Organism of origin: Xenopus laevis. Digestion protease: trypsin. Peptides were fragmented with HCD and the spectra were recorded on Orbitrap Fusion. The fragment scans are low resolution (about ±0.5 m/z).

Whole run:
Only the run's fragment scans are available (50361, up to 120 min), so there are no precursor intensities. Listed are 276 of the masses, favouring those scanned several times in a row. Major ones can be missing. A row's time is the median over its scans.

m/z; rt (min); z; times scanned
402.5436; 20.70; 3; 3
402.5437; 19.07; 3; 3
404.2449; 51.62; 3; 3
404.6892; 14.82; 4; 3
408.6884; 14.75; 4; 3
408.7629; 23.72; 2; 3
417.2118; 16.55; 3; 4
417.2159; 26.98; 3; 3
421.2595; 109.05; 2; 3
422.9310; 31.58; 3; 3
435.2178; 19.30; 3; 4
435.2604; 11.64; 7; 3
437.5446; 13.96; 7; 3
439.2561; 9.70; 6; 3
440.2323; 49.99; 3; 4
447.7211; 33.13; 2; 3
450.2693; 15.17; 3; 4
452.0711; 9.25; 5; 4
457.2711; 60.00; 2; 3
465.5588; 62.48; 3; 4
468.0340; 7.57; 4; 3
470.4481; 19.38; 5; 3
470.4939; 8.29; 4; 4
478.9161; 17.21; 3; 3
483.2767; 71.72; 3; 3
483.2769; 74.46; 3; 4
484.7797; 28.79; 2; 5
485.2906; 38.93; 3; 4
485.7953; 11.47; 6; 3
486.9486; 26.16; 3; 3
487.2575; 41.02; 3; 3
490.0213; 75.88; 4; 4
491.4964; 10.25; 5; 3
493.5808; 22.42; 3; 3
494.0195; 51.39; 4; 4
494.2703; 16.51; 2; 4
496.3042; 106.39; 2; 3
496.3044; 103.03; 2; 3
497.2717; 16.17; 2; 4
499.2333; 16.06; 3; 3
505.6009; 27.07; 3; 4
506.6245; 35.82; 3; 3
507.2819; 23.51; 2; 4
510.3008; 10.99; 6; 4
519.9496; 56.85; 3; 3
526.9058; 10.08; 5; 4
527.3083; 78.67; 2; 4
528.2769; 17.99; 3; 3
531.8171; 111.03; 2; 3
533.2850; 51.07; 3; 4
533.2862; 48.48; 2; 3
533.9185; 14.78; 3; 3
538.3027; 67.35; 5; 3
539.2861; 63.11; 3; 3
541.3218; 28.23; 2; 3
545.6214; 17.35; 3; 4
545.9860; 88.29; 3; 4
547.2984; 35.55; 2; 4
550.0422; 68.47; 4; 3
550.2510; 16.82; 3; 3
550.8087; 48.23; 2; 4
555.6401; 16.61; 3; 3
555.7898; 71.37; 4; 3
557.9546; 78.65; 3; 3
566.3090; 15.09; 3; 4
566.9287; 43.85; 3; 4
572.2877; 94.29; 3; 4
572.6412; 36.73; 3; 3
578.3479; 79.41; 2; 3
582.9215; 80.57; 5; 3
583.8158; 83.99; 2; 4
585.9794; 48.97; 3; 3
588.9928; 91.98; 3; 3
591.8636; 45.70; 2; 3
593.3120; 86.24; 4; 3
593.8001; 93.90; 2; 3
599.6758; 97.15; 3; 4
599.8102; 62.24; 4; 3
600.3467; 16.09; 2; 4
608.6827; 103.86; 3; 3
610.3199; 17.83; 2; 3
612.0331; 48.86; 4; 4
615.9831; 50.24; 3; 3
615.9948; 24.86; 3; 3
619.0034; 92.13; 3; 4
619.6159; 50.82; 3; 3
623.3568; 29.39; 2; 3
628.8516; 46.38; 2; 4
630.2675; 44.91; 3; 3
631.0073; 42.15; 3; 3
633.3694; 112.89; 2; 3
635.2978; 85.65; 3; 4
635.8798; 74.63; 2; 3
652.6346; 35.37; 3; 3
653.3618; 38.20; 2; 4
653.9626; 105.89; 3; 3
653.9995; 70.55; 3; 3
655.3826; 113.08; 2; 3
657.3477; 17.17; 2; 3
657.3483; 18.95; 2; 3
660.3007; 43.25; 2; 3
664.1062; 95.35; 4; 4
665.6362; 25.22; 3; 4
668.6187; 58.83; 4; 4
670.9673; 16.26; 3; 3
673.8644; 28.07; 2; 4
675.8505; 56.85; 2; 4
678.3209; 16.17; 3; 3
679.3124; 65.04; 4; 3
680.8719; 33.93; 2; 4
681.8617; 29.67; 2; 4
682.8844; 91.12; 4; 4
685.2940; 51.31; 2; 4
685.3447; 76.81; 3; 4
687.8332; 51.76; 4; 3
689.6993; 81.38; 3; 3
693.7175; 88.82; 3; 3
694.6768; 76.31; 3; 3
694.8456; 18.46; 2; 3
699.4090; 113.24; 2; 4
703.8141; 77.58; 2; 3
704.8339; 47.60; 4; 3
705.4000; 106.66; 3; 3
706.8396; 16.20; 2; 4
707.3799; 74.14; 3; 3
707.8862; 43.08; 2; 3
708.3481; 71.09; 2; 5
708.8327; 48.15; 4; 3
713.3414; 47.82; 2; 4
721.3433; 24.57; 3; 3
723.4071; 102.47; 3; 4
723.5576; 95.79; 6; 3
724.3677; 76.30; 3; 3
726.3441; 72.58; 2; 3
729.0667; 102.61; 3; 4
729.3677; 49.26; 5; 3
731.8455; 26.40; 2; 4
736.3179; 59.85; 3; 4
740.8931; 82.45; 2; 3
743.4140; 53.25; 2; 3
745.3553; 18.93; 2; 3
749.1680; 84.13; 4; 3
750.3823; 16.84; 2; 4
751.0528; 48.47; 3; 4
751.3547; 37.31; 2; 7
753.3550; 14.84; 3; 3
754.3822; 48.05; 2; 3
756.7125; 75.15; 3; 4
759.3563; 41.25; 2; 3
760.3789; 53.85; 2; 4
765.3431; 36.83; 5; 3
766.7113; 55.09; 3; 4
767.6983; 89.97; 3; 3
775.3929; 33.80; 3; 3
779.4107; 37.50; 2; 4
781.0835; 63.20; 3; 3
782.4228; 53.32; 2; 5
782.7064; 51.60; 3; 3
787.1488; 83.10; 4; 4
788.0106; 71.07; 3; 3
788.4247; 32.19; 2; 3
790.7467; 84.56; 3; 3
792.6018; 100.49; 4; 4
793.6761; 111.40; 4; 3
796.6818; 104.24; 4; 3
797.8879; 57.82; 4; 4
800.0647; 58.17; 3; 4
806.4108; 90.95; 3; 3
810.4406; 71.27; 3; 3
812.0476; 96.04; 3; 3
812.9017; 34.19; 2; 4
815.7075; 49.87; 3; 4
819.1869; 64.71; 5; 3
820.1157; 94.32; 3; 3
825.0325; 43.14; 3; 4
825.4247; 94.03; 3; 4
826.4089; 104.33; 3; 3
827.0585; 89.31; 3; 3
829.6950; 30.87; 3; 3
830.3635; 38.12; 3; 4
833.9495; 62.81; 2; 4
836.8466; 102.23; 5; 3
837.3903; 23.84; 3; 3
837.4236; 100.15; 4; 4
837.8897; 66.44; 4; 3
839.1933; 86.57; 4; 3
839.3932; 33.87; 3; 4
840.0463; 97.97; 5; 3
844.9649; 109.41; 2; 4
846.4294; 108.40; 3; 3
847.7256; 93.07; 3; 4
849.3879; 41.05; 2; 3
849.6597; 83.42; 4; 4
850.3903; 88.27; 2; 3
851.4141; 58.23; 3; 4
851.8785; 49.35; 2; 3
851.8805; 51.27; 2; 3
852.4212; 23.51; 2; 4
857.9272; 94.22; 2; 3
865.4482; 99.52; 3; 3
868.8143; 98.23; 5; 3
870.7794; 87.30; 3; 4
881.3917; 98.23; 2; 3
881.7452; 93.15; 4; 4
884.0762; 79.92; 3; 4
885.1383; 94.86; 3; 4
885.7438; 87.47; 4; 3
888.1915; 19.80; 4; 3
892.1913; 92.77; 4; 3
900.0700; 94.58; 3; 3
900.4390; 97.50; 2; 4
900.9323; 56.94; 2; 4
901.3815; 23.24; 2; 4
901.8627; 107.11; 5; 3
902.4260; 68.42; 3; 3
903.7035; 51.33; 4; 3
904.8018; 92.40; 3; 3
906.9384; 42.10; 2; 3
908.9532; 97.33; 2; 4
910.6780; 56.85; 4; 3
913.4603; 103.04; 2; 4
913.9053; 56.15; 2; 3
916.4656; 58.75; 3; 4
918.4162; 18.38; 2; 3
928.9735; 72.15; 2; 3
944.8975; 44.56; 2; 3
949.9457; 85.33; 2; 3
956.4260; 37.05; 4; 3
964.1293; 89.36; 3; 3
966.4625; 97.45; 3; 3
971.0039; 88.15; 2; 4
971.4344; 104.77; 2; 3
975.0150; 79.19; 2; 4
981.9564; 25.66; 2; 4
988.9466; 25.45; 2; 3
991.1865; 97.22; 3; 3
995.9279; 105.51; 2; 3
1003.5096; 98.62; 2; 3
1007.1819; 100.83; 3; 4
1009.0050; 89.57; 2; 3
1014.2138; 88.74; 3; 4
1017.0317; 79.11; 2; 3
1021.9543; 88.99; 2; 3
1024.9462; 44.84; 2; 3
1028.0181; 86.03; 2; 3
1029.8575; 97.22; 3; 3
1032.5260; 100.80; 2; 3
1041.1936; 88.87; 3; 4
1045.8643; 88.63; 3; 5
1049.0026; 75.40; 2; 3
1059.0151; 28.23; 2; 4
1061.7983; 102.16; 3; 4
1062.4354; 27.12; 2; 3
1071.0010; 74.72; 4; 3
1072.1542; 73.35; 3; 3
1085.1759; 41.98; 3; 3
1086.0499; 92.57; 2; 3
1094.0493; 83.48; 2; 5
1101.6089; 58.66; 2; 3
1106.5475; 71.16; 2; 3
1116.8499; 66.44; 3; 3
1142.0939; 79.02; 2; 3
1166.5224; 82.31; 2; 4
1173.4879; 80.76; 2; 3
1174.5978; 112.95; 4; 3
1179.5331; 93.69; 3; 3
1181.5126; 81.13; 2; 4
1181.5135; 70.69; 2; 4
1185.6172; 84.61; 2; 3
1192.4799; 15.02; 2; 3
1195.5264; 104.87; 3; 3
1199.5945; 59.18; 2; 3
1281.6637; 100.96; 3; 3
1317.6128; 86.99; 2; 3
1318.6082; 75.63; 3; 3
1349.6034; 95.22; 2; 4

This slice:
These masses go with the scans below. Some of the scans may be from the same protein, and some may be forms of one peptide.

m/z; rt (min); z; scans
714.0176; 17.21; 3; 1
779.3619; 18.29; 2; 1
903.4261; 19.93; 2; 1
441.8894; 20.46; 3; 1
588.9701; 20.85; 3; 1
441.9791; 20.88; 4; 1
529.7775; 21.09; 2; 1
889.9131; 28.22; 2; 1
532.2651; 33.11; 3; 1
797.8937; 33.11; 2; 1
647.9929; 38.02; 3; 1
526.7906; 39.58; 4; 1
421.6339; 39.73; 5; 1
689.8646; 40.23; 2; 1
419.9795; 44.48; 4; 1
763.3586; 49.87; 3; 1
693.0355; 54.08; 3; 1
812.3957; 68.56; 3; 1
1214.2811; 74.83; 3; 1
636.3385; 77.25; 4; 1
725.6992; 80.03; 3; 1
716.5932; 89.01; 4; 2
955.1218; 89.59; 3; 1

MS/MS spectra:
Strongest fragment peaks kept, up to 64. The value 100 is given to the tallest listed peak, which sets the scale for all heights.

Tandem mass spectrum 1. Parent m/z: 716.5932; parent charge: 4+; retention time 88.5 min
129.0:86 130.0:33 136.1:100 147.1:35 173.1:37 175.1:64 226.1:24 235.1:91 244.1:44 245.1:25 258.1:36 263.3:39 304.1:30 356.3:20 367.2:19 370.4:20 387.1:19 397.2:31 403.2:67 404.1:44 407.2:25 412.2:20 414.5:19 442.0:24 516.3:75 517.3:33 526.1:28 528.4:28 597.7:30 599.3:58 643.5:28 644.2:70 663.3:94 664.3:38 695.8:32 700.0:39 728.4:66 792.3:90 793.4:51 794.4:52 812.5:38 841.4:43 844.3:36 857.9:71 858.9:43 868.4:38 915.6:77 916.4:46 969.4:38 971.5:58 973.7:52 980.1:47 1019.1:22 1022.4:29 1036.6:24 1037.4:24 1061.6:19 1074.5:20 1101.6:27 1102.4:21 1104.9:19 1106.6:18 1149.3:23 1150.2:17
Match: KEEQELSEEDKQLQDELEM(ox)LVER - secure, 99%
Annotated peaks: y1+ 175.1, b2+ 258.1, y2+ 304.1, b3+ 387.1, y3+ 403.2, y4+ 516.3, y4+ 13C 517.3, b5+ 644.2, y5+ 663.3, y5+ 13C 664.3, y11++ 695.8, y6+ 792.3, y6+ 13C 793.4, b7+ 844.3, b14++ 857.9, b15++ 915.6, b16++ 980.1, b17++ 1036.6, a9+ 1074.5

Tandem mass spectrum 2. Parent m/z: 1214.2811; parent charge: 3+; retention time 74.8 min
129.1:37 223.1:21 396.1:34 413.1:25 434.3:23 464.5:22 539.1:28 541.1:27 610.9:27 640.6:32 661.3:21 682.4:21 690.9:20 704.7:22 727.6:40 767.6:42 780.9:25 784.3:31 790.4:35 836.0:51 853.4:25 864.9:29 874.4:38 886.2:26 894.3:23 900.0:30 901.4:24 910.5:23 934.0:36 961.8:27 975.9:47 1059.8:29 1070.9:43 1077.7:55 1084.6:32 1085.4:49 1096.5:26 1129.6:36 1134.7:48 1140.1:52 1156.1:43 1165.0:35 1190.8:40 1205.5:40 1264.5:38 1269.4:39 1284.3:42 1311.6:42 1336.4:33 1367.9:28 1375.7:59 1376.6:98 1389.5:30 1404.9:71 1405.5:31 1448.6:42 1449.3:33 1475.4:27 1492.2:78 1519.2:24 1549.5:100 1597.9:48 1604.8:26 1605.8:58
Match: STGGQLNSSGPSASQLQQLQMQLQLERQQAQAAR as its M+1 isotope - favoured, 80%
Annotated peaks: y4++ 223.1, b5-H2O+ 413.1, y14++ 836.0, b18++ 864.9, y15++ 900.0, y8-H2O+ 910.5, y29+++ 1070.9, y18++ 1084.6, y20++ 1205.5, y22++ 1284.3, y24++ 1376.6, y25++ 1404.9, y26++ 1448.6, y27++ 1492.2, y29++ 1605.8

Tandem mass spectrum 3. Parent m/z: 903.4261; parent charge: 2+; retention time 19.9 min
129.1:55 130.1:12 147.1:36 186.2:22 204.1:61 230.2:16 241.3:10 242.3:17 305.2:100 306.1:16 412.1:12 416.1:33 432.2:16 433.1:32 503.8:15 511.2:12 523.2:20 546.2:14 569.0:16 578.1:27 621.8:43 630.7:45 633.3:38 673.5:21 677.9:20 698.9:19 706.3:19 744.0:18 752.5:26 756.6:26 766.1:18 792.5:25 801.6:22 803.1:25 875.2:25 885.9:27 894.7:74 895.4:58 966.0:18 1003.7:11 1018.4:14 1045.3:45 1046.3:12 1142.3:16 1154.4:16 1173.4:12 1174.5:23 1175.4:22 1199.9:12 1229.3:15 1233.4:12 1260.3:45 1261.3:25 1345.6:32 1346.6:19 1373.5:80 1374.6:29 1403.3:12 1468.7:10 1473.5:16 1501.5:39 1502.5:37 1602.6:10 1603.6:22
Match: (ac)-MEEQSRNQQSLQTGK - secure, 99%
Annotated peaks: y1-H2O+ 129.1, y1+ 147.1, y2+ 204.1, y3+ 305.2, y4-NH3+ 416.1, b3+ 432.2, y4+ 433.1, b8++ 523.2, y5+ 546.2, b10++ 630.7, y6+ 633.3, y13++ 752.5, b6+ 803.1, parent-H2O++ 894.7, parent-NH3++ 895.4, b8+ 1045.3, b8+ 13C 1046.3, b9+ 1173.4, b10+ 1260.3, b10+ 13C 1261.3, b11+ 1373.5, a12+ 1473.5, b12+ 1501.5, b12+ 13C 1502.5, b13+ 1602.6

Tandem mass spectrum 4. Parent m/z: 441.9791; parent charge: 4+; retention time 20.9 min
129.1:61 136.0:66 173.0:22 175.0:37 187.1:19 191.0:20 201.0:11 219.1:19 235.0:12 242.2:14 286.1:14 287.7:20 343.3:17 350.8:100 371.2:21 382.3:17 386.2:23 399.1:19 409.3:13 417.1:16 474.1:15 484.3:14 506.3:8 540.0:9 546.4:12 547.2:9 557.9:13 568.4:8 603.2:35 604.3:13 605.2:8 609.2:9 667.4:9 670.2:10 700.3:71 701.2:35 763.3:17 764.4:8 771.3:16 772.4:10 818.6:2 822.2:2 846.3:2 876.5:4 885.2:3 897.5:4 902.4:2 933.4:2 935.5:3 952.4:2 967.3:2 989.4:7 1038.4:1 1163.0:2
Match: LKEIYESMAPGENKR - secure, 99%
Annotated peaks: imm. Y 136.0, y1+ 175.0, b2+ 242.2, y2-NH3+ 286.1, y6++ 350.8, b3+ 371.2, y7++ 386.2, y3-H2O+ 399.1, y3+ 417.1, b4+ 484.3, y5+ 603.2, y5+ 13C 604.3, y6+ 700.3, y6+ 13C 701.2, y7+ 771.3, y7+ 13C 772.4, y8-NH3+ 885.2, y8+ 902.4, y9+ 989.4

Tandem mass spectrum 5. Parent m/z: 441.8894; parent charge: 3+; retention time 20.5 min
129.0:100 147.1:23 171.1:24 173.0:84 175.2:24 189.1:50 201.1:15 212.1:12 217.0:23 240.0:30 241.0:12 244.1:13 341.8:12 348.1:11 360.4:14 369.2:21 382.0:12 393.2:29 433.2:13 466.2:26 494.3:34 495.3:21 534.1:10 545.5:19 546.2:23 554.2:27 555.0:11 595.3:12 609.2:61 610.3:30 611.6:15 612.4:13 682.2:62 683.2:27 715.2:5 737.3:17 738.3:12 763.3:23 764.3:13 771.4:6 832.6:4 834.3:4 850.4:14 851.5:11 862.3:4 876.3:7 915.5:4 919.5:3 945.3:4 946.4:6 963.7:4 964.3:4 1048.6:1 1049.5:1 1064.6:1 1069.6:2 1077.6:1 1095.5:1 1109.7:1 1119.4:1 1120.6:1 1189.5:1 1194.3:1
Match: SEQELKDTFAR - secure, 99%
Annotated peaks: b3++ 173.0, y1+ 175.2, a2+ 189.1, b2+ 217.0, y6++ 369.2, y3+ 393.2, b8++ 466.2, y4+ 494.3, y9++ 554.2, y5+ 609.2, y5+ 13C 610.3, b6+ 715.2, y6+ 737.3, y7+ 850.4

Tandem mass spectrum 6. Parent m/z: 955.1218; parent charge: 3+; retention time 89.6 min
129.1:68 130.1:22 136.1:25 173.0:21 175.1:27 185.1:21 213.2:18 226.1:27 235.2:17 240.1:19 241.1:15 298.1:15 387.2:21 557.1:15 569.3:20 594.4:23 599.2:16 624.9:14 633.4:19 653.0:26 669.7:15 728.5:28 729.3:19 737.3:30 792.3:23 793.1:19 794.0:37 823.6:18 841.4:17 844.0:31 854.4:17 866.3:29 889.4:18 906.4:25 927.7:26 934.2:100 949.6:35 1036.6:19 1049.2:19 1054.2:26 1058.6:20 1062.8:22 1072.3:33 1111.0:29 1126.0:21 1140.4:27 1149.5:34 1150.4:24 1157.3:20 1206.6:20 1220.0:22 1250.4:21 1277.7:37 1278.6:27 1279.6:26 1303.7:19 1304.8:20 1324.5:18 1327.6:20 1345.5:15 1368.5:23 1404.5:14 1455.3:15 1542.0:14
Same neutral mass as scan 1, at another charge. Shared peaks include scan 1's b3+, b17++, y1+ and y6+.
Match: KEEQELSEEDKQLQDELEM(ox)LVER - secure, 99%
Annotated peaks: y1+ 175.1, b2-H2O+ 240.1, b3+ 387.2, b12-H2O++ or b18-H2O+++ 728.5, b12++ 737.3, y6+ 792.3, b13++ 794.0, b15-H2O++ or y22-H2O+++ 906.4, b17++ 1036.6, y17++ 1054.2, y18++ 1111.0, y9+ 1149.5, y9+ 13C 1150.4, y10+ 1277.7, y10+ 13C 1278.6, y21++ 1303.7, b11-H2O+ 1327.6, b11+ 1345.5, y22++ 1368.5

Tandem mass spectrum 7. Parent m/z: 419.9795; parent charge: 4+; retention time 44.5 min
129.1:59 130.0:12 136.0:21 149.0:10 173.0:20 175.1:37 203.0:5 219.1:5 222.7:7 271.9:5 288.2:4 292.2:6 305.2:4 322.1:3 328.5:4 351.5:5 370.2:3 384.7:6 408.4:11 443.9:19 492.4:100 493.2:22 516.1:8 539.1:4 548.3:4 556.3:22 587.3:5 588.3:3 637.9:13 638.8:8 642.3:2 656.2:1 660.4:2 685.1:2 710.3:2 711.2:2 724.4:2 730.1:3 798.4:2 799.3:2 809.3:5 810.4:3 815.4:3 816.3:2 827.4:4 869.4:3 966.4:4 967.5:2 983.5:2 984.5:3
Match: DSSLYKPALEELRR - secure, 99%
Annotated peaks: imm. Y 136.0, y1+ 175.1, b2+ 203.0, y3++ 222.7, b3-H2O+ 271.9, y6++ 408.4, y7++ 443.9, y8++ 492.4, y9++ or y4-NH3+ 556.3, y10++ 637.9, y6+ 815.4, y6+ 13C 816.3, y8+ 983.5

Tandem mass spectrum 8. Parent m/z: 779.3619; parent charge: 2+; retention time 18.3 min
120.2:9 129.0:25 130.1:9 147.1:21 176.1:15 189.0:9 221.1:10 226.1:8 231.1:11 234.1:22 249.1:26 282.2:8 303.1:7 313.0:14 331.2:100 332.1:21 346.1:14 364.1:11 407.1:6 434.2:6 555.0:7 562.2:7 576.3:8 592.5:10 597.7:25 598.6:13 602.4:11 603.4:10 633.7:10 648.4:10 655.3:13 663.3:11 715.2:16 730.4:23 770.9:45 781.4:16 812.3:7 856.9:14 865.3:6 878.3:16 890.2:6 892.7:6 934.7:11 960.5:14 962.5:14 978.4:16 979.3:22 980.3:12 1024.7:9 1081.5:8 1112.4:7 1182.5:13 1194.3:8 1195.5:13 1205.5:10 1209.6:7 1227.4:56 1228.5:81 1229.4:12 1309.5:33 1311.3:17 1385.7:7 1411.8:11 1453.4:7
Match: FTDSETFQRDPSK - secure, 99%
Annotated peaks: y1-H2O+ 129.0, y1+ 147.1, a2+ 221.1, b2-H2O+ 231.1, y2+ 234.1, b2+ 249.1, y3+ 331.2, b3-H2O+ 346.1, b3+ 364.1, b4-NH3+ 434.2, b5-H2O+ 562.2, y10++ 597.7, y5+ 602.4, y11++ 655.3, b6-H2O+ or b11++ 663.3, y6+ 730.4, y8-H2O+ 960.5, y8+ 978.4, b9+ 1112.4, b10-H2O+ 1209.6, b10+ 1227.4, y11+ 1309.5

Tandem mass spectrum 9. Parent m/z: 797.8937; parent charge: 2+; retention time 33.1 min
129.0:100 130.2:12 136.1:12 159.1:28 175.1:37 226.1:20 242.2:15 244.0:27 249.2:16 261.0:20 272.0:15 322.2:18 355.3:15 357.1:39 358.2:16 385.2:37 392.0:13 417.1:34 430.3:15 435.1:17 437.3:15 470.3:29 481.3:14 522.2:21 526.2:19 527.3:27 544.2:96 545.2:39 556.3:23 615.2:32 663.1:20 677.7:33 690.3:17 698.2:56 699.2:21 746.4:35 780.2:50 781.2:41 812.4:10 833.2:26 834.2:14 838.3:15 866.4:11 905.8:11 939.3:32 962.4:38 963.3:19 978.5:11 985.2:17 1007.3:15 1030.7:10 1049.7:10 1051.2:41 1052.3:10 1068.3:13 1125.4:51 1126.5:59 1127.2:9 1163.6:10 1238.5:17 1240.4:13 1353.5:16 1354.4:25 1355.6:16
Match: LKDIYESMAPGENK - secure, 99%
Annotated peaks: y1-H2O+ 129.0, imm. Y 136.1, b2+ 242.2, y2-NH3+ 244.0, y2+ 261.0, b3+ 357.1, y8++ 417.1, b4+ 470.3, y5-H2O+ or b9++ 526.2, y5+ 544.2, y5+ 13C 545.2, y6+ 615.2, y12++ 677.7, y7+ 746.4, y8+ 833.2, y8+ 13C 834.2, y9+ 962.4, b9+ 1051.2, b9+ 13C 1052.3, y10+ 1125.4, y11+ 1238.5, y12+ 1353.5

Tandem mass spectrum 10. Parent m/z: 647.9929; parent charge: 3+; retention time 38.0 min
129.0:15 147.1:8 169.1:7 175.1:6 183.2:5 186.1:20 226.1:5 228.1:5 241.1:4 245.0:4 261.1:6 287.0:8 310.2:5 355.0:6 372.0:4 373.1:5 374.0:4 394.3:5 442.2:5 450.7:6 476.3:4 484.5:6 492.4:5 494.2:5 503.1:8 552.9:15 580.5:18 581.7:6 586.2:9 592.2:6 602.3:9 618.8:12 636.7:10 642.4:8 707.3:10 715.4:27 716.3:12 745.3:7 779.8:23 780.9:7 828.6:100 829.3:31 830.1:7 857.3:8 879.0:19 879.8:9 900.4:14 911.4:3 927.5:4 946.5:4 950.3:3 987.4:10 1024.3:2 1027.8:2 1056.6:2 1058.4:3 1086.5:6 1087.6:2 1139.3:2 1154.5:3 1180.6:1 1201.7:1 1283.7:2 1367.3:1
Match: ANTPEQSRLAELEEQAR - secure, 99%
Annotated peaks: b2-NH3+ 169.1, y1+ 175.1, b2+ 186.1, y2-H2O+ 228.1, b3+ 287.0, y6++ 373.1, y4+ 503.1, y14+++ 552.9, y15+++ 586.2, y12++ 715.4, y6+ 745.3, y13++ 779.8, y14++ 828.6, y7-NH3+ 857.3, y15++ 879.0, y9+ 1058.4

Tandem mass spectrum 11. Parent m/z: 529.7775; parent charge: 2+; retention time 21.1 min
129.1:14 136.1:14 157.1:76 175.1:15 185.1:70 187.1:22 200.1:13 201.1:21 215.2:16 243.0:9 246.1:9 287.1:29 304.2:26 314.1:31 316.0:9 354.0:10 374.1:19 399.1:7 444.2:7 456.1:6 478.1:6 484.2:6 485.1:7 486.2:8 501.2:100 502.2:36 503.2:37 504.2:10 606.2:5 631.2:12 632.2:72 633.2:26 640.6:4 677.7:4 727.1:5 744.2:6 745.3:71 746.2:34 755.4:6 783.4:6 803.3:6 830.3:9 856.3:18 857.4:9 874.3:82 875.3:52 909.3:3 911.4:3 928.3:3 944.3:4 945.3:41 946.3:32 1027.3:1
Compared with scan 10, this peptide measures about 883.42 Da lighter. The peaks in common include scan 10's y1+, y4+ and y6+.
Match: LAELEEQAR - secure, 99%
Annotated peaks: a2+ 157.1, y1+ 175.1, b2+ 185.1, y4-H2O++ 243.0, y2+ 246.1, b3+ 314.1, y3+ 374.1, a4+ 399.1, y4-H2O+ 485.1, y4-NH3+ 486.2, y4+ 503.2, y4+ 13C 504.2, y5+ 632.2, y5+ 13C 633.2, y6+ 745.3, y6+ 13C 746.2, y7-H2O+ or a8+ 856.3, y7+ 874.3, y7+ 13C 875.3, y8-NH3+ 928.3, y8+ 945.3

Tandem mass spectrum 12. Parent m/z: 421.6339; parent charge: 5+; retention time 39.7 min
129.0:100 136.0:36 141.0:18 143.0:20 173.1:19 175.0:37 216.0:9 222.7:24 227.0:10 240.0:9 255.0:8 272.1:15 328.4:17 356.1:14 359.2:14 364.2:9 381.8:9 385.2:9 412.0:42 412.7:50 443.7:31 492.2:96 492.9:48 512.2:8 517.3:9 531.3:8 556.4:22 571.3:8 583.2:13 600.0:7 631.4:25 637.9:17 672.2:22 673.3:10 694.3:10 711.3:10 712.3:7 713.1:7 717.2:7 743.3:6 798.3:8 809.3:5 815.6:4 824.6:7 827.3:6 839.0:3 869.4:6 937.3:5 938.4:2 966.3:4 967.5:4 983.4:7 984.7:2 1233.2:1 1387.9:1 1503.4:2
Compared with scan 7, the neutral mass is about 427.24 Da heavier. The peaks in common include scan 7's y1+, y3++, y6+, y7++, y8+ and y10++.
Match: LGEKDSSLYKPALEELRR - secure, 99%
Annotated peaks: imm. Y 136.0, a2+ 143.0, y1+ 175.0, y3++ 222.7, a3+ or b5++ 272.1, b7++ 359.2, y7++ 443.7, y8++ or y12+++ 492.2, y9++ 556.4, y10++ 637.9, y11++ 694.3, b7+ 717.2, y6-NH3+ 798.3, y6+ 815.6, y14++ 839.0, y7-NH3+ 869.4, y8+ 983.4, y11+ 1387.9

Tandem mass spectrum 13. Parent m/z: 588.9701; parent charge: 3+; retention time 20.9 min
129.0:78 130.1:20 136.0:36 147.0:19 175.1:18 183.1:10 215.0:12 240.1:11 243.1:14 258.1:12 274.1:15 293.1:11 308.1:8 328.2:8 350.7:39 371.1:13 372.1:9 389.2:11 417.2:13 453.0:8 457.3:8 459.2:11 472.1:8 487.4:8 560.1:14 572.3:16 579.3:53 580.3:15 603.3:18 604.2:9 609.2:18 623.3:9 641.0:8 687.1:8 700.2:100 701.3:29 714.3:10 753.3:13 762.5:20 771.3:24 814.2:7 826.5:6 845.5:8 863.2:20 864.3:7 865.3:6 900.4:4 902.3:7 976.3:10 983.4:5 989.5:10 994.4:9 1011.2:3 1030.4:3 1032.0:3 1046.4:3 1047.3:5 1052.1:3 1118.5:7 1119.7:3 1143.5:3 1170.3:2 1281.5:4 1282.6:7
The same neutral mass as scan 4, at another charge and at about the same time. Recurring here: that scan's y1+, y3+, y5+, y6+, y6++, y7+, y8+ and y9+.
Match: LKEIYESMAPGENKR - secure, 99%
Annotated peaks: imm. Y 136.0, y1+ 175.1, b4++ 243.1, y7+++ 258.1, y4++ 274.1, y6++ 350.7, b3+ 371.1, b6++ 389.2, y3+ 417.2, y10++ 560.1, y5+ 603.3, y5+ 13C 604.2, y11++ 641.0, y6+ 700.2, y6+ 13C 701.3, y7-H2O+ or y13-H2O++ 753.3, y13++ 762.5, y7+ 771.3, y14++ 826.5, y8+ 902.3, y9+ 989.5, b8+ 994.4, y10+ 1118.5, y10+ 13C 1119.7, y11+ 1281.5

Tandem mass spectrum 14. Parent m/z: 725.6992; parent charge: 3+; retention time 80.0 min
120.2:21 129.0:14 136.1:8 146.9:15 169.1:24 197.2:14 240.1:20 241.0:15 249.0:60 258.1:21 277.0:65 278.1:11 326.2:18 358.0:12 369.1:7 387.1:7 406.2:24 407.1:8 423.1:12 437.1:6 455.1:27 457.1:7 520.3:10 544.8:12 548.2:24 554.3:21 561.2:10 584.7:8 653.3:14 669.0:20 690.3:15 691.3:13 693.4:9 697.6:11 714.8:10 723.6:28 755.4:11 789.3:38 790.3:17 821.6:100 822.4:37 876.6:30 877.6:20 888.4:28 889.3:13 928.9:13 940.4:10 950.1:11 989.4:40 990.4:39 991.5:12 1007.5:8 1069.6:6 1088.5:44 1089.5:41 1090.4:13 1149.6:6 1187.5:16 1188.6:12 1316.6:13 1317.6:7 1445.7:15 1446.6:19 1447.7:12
Match: FEEQPVEEVVTVVEEKER - secure, 99%
Annotated peaks: a2+ 249.0, b2+ 277.0, b3+ 406.2, b3+ 13C 407.1, y9++ 544.8, y14+++ 548.2, y4+ 561.2, b10-H2O++ or y15-H2O+++ 584.7, y5+ 690.3, y12++ 723.6, y6+ 789.3, y6+ 13C 790.3, y14++ 821.6, y7+ 888.4, y7+ 13C 889.3, y16++ 950.1, y8+ 989.4, y9+ 1088.5, y10+ 1187.5, y10+ 13C 1188.6, y11+ 1316.6, y11+ 13C 1317.6, y12+ 1445.7

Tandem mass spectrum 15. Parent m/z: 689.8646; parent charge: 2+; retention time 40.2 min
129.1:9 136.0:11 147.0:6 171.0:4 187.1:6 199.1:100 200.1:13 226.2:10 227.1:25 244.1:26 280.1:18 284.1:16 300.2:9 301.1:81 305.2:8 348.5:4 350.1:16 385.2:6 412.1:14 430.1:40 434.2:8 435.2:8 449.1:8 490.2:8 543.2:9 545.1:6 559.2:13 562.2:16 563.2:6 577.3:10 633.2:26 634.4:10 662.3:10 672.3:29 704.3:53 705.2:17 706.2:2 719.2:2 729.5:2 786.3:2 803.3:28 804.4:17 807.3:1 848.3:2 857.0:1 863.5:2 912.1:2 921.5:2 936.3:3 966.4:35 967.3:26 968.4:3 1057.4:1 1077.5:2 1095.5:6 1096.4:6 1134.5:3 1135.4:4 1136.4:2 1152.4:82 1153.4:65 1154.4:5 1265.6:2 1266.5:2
Match: LIGEYVAAQESAK - secure, 99%
Annotated peaks: imm. Y 136.0, y1+ 147.0, a2+ 199.1, b2+ 227.1, b3+ 284.1, y3+ 305.2, a4+ 385.2, y4+ 434.2, y5-NH3+ 545.1, b5-NH3+ 559.2, y5+ 562.2, y5+ 13C 563.2, y6+ 633.2, y6+ 13C 634.4, y7+ 704.3, y7+ 13C 705.2, y8-NH3+ 786.3, y8+ 803.3, y8+ 13C 804.4, y9+ 966.4, y9+ 13C 967.3, y10-H2O+ 1077.5, y10+ 1095.5, y11-H2O+ 1134.5, y11-NH3+ 1135.4, y11-NH3+ 13C 1136.4, y11+ 1152.4, y11+ 13C 1153.4, y12+ 1265.6

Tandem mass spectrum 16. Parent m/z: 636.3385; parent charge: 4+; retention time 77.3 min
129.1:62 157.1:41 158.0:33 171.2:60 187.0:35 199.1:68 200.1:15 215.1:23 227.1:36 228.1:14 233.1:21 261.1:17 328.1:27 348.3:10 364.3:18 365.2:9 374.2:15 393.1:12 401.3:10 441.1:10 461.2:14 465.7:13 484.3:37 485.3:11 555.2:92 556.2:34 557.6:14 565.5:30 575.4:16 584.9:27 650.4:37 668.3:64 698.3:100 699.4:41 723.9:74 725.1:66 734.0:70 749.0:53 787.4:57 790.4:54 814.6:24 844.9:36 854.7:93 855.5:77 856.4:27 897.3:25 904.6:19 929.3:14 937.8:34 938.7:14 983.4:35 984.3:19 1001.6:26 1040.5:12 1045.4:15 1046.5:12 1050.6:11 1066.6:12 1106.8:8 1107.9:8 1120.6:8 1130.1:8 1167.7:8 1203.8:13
Match: RVVEALGEELFMEAHKEILNSK - secure, 99%
Annotated peaks: y3+ 348.3, y4+ 461.2, b4+ 484.3, b4+ 13C 485.3, b5+ 555.2, b5+ 13C 556.2, y10++ 584.9, y11++ 650.4, b6+ 668.3, y12++ 723.9, y14++ 844.9, y16++ 937.8, b9+ 983.4, b9+ 13C 984.3

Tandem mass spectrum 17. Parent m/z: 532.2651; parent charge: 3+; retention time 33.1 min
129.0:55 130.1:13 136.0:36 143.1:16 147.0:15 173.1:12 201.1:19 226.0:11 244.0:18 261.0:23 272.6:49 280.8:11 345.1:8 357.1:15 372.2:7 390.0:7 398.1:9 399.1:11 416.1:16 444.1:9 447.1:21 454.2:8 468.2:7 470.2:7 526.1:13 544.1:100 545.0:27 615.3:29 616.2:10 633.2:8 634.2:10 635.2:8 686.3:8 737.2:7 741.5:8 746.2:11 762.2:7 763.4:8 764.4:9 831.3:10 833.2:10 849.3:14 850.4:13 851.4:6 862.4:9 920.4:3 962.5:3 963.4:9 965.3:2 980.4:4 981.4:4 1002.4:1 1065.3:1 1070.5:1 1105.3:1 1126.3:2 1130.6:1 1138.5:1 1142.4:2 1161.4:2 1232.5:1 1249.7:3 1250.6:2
The same neutral mass as scan 9, at another charge and at about the same time. The peaks in common include that scan's b3+, b4+, y2+, y5+, y7+ and y8+.
Match: LKDIYESMAPGENK - secure, 99%
Annotated peaks: y1-H2O+ 129.0, imm. Y 136.0, y1+ 147.0, y2-NH3+ 244.0, y2+ 261.0, y5++ 272.6, b3+ 357.1, y3+ 390.0, b7-H2O++ 416.1, y4+ 447.1, b4+ 470.2, y5+ 544.1, y5+ 13C 545.0, y6+ or b5-H2O+ 615.3, b5+ 633.2, y13++ 741.5, y7+ 746.2, b6+ 762.2, b7-H2O+ 831.3, y8+ 833.2, b7+ 849.3, b8+ 980.4

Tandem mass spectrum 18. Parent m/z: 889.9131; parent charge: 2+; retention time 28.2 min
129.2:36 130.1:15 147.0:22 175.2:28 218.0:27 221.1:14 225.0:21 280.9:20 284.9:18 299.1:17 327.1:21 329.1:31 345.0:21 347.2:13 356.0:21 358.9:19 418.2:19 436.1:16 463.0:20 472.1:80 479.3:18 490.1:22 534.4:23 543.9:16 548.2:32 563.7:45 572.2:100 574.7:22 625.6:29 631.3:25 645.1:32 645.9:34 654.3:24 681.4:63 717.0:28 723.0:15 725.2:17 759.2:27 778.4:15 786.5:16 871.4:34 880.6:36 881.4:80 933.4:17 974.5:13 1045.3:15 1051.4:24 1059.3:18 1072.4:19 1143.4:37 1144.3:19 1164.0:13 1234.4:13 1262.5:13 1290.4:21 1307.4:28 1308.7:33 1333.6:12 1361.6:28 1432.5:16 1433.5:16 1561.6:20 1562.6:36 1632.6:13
Match: READGTESPEAFAAEAK - secure, 99%
Annotated peaks: y1+ 147.0, y2+ 218.0, a3+ 329.1, y3+ 347.2, y4+ 418.2, b4+ 472.1, b11++ 572.2, y12++ 625.6, b12++ 645.9, y13++ 654.3, b13++ 681.4, b7+ 759.2, parent-H2O++ 880.6, y9+ 933.4, b10+ 1072.4, b11+ 1143.4, b11+ 13C 1144.3, b12+ 1290.4, b13+ 1361.6, b14+ 1432.5, b14+ 13C 1433.5, b15+ 1561.6, b16+ 1632.6

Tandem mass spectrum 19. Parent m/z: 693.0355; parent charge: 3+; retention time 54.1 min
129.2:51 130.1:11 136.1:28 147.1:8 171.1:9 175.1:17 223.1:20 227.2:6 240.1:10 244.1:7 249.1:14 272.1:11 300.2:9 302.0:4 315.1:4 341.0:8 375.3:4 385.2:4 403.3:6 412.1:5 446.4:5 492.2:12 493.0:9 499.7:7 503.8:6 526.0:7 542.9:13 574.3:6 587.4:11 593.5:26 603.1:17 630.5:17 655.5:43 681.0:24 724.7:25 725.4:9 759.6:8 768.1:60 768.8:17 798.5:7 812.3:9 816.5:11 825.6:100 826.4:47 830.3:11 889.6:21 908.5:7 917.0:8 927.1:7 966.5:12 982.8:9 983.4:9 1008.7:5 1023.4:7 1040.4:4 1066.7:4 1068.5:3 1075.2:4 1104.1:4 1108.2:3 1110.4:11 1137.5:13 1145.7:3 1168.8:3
Match: LGEKDSSLYTPALEELRR - secure, 99%
Annotated peaks: imm. Y 136.1, b2+ 171.1, y1+ 175.1, a3+ or b5++ 272.1, b3+ 300.2, y8++ 492.2, y9++ 542.9, b11-H2O++ or y15-H2O+++ 587.4, y15+++ 593.5, b6+ or y16-H2O+++ 630.5, y17+++ 655.5, y11++ 681.0, y12++ 724.7, y13++ 768.1, y6-NH3+ 798.5, b8-H2O+ 812.3, y14-H2O++ 816.5, y14++ 825.6, b8+ 830.3, y15++ 889.6, y8-NH3+ 966.5, y17++ 982.8, y8+ 983.4

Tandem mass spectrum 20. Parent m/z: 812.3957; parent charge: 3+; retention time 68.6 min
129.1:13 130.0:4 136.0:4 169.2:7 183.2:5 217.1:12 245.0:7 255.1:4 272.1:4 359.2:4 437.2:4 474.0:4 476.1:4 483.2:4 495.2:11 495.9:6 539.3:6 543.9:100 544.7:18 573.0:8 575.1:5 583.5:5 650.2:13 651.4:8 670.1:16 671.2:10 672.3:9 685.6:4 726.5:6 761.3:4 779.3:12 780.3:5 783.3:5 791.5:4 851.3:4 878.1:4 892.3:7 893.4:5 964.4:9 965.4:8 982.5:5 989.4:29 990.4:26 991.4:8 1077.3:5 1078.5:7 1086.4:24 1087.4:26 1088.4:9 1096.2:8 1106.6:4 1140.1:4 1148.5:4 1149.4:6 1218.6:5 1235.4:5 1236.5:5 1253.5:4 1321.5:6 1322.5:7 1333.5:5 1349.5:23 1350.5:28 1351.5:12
Match: LMESMRSEIASNPPLEGSFSPR - secure, 99%
Annotated peaks: a2+ 217.1, b2+ 245.0, y2-NH3+ 255.1, y2+ 272.1, y3+ 359.2, y9++ 495.2, b9++ 539.3, y10++ 543.9, y6+ 650.2, y7-H2O+ 761.3, y7+ 779.3, y7+ 13C 780.3, y8+ 892.3, b8+ 964.4, y9+ 989.4, b9+ 1077.3, y10+ 1086.4, y20-NH3++ or y20-H2O++ 1087.4, y20++ 1096.2, b10+ 1148.5, b11+ 1235.4, b11+ 13C 1236.5, b12+ 1349.5

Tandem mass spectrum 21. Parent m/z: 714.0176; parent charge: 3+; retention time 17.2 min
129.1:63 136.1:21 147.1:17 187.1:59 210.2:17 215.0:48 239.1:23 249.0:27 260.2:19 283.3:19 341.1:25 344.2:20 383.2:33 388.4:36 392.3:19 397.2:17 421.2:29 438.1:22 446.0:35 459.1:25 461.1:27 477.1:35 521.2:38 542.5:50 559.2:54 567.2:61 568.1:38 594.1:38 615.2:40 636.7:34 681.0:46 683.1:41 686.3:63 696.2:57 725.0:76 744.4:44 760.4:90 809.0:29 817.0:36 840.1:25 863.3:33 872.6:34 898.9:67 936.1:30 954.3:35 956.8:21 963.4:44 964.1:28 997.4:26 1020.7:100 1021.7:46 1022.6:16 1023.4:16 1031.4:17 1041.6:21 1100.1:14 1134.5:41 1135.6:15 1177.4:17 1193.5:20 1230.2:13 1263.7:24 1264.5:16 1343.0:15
Match: VDEYLAWQHTNTRPHGSK as its M+1 isotope - secure, 98%
Annotated peaks: y1-H2O+ 129.1, imm. Y 136.1, y1+ 147.1, a2+ 187.1, b2+ 215.0, y6++ 341.1, b3+ 344.2, y6+ or y17+++ 681.0, y12++ 725.0, y13++ 760.4, y14++ 817.0, y15++ 898.9, y16++ 963.4, y9+ 997.4, y17++ 1020.7, y10+ 1134.5, y10+ 13C 1135.6

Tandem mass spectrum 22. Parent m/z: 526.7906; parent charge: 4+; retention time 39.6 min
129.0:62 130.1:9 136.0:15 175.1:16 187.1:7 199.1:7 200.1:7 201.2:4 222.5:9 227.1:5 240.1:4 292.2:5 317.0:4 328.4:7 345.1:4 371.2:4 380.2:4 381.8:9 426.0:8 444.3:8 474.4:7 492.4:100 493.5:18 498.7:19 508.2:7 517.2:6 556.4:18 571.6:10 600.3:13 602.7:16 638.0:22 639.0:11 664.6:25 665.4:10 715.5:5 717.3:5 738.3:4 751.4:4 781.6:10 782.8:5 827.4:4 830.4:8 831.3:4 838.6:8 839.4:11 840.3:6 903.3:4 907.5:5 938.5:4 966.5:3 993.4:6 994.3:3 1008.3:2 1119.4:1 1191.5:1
Same neutral mass as scan 12, in a different charge state and at about the same time. The peaks in common include that scan's b7+, y1+, y10++ and y14++.
Match: LGEKDSSLYKPALEELRR - secure, 99%
Annotated peaks: imm. Y 136.0, y1+ 175.1, y3+ 444.3, y12+++ or y8++ 492.4, y9++ or y4-NH3+ 556.4, y15+++ 602.7, y10++ 638.0, y17+++ 664.6, b7+ 717.3, y13++ 781.6, b8+ 830.4, b8+ 13C 831.3, y14++ 839.4, y15++ 903.3, y8-NH3+ 966.5, b9+ 993.4, b9+ 13C 994.3

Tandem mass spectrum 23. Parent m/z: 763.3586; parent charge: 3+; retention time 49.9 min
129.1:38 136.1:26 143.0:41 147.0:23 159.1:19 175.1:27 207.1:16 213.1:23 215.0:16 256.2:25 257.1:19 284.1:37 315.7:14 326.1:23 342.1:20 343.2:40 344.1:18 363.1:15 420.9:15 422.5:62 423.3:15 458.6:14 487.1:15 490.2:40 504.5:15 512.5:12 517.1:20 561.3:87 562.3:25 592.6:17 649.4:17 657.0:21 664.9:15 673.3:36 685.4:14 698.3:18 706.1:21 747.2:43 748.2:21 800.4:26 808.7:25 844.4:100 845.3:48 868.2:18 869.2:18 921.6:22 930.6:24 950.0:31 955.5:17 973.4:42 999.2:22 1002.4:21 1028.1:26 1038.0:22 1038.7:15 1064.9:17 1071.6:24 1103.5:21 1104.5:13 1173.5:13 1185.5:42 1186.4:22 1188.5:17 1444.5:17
Match: AAASQQDSKDTPDEPWAFPAR - secure, 99%
Annotated peaks: b2+ 143.0, imm. W 159.1, y1+ 175.1, y3-NH3+ 326.1, y3+ 343.2, y7++ 422.5, y4+ 490.2, y5+ 561.3, y5+ 13C 562.3, b13-H2O++ 649.4, y6+ 747.2, y6+ 13C 748.2, y14++ 808.7, y7+ 844.4, y7+ 13C 845.3, y16++ 930.6, y8+ 973.4, b10+ 1002.4, y18++ 1038.0, b11+ 1103.5, b11+ 13C 1104.5, y10+ 1185.5, y10+ 13C 1186.4, b14+ 1444.5

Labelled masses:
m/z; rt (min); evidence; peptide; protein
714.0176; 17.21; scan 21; VDEYLAWQHTNTRPHGSK as its M+1 isotope; gstt1.L
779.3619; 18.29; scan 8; FTDSETFQRDPSK; eif2a
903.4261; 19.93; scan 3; (ac)-MEEQSRNQQSLQTGK; 26S proteasome non-ATPase regulatory subunit 2 (Q6NTK4)
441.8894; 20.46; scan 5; SEQELKDTFAR; 26S proteasome non-ATPase regulatory subunit 2 (Q6NTK4)
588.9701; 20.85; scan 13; LKEIYESMAPGENKR; a variant or close relative of 26S proteasome non-ATPase regulatory subunit 2 (Q6NTK4)
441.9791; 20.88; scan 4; LKEIYESMAPGENKR; a variant or close relative of 26S proteasome non-ATPase regulatory subunit 2 (Q6NTK4)
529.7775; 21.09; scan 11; LAELEEQAR; snd1.L
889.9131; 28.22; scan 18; READGTESPEAFAAEAK; snd1.L
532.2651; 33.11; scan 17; LKDIYESMAPGENK; 26S proteasome non-ATPase regulatory subunit 2 (Q6NTK4)
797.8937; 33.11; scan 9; LKDIYESMAPGENK; 26S proteasome non-ATPase regulatory subunit 2 (Q6NTK4)
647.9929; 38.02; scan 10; ANTPEQSRLAELEEQAR; snd1.L
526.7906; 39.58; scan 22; LGEKDSSLYKPALEELRR; 26S proteasome non-ATPase regulatory subunit 2 (Q6NTK4)
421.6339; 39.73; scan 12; LGEKDSSLYKPALEELRR; 26S proteasome non-ATPase regulatory subunit 2 (Q6NTK4)
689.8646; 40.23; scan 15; LIGEYVAAQESAK; snd1.L
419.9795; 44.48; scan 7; DSSLYKPALEELRR; 26S proteasome non-ATPase regulatory subunit 2 (Q6NTK4)
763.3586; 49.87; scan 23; AAASQQDSKDTPDEPWAFPAR; snd1.L
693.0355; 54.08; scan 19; LGEKDSSLYTPALEELRR; a variant or close relative of 26S proteasome non-ATPase regulatory subunit 2 (Q6NTK4)
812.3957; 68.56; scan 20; LMESMRSEIASNPPLEGSFSPR; snd1.L
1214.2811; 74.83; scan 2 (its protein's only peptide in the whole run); STGGQLNSSGPSASQLQQLQMQLQLERQQAQAAR as its M+1 isotope (uncertain); kcmf1, if the peptide is right (rests on one peptide)
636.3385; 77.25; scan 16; RVVEALGEELFMEAHKEILNSK; gstt1.L
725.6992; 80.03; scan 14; FEEQPVEEVVTVVEEKER; snd1.L
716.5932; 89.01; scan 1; KEEQELSEEDKQLQDELEM(ox)LVER; 26S proteasome non-ATPase regulatory subunit 2 (Q6NTK4)
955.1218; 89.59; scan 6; KEEQELSEEDKQLQDELEM(ox)LVER; 26S proteasome non-ATPase regulatory subunit 2 (Q6NTK4)

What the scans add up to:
- Scans 1, 3, 4, 5, 6, 7, 9, 12, 13, 17, 19 and 22: 8 peptides of 26S proteasome non-ATPase regulatory subunit 2 (MGC83233, Q6NTK4) or of its close relatives.
- Scans 10, 11, 14, 15, 18, 20 and 23: 7 peptides of Staphylococcal nuclease domain-containing protein (snd1.L, A0A8J0ULR2). These scans cover residues 59-79, 137-153, 229-245, 658-675, 707-728 and 871-883 of its 907 residues.
- Scans 16 and 21: 2 peptides of glutathione transferase (gstt1.L, Q6INS0). These scans cover residues 96-113 and 198-219 of its 242 residues.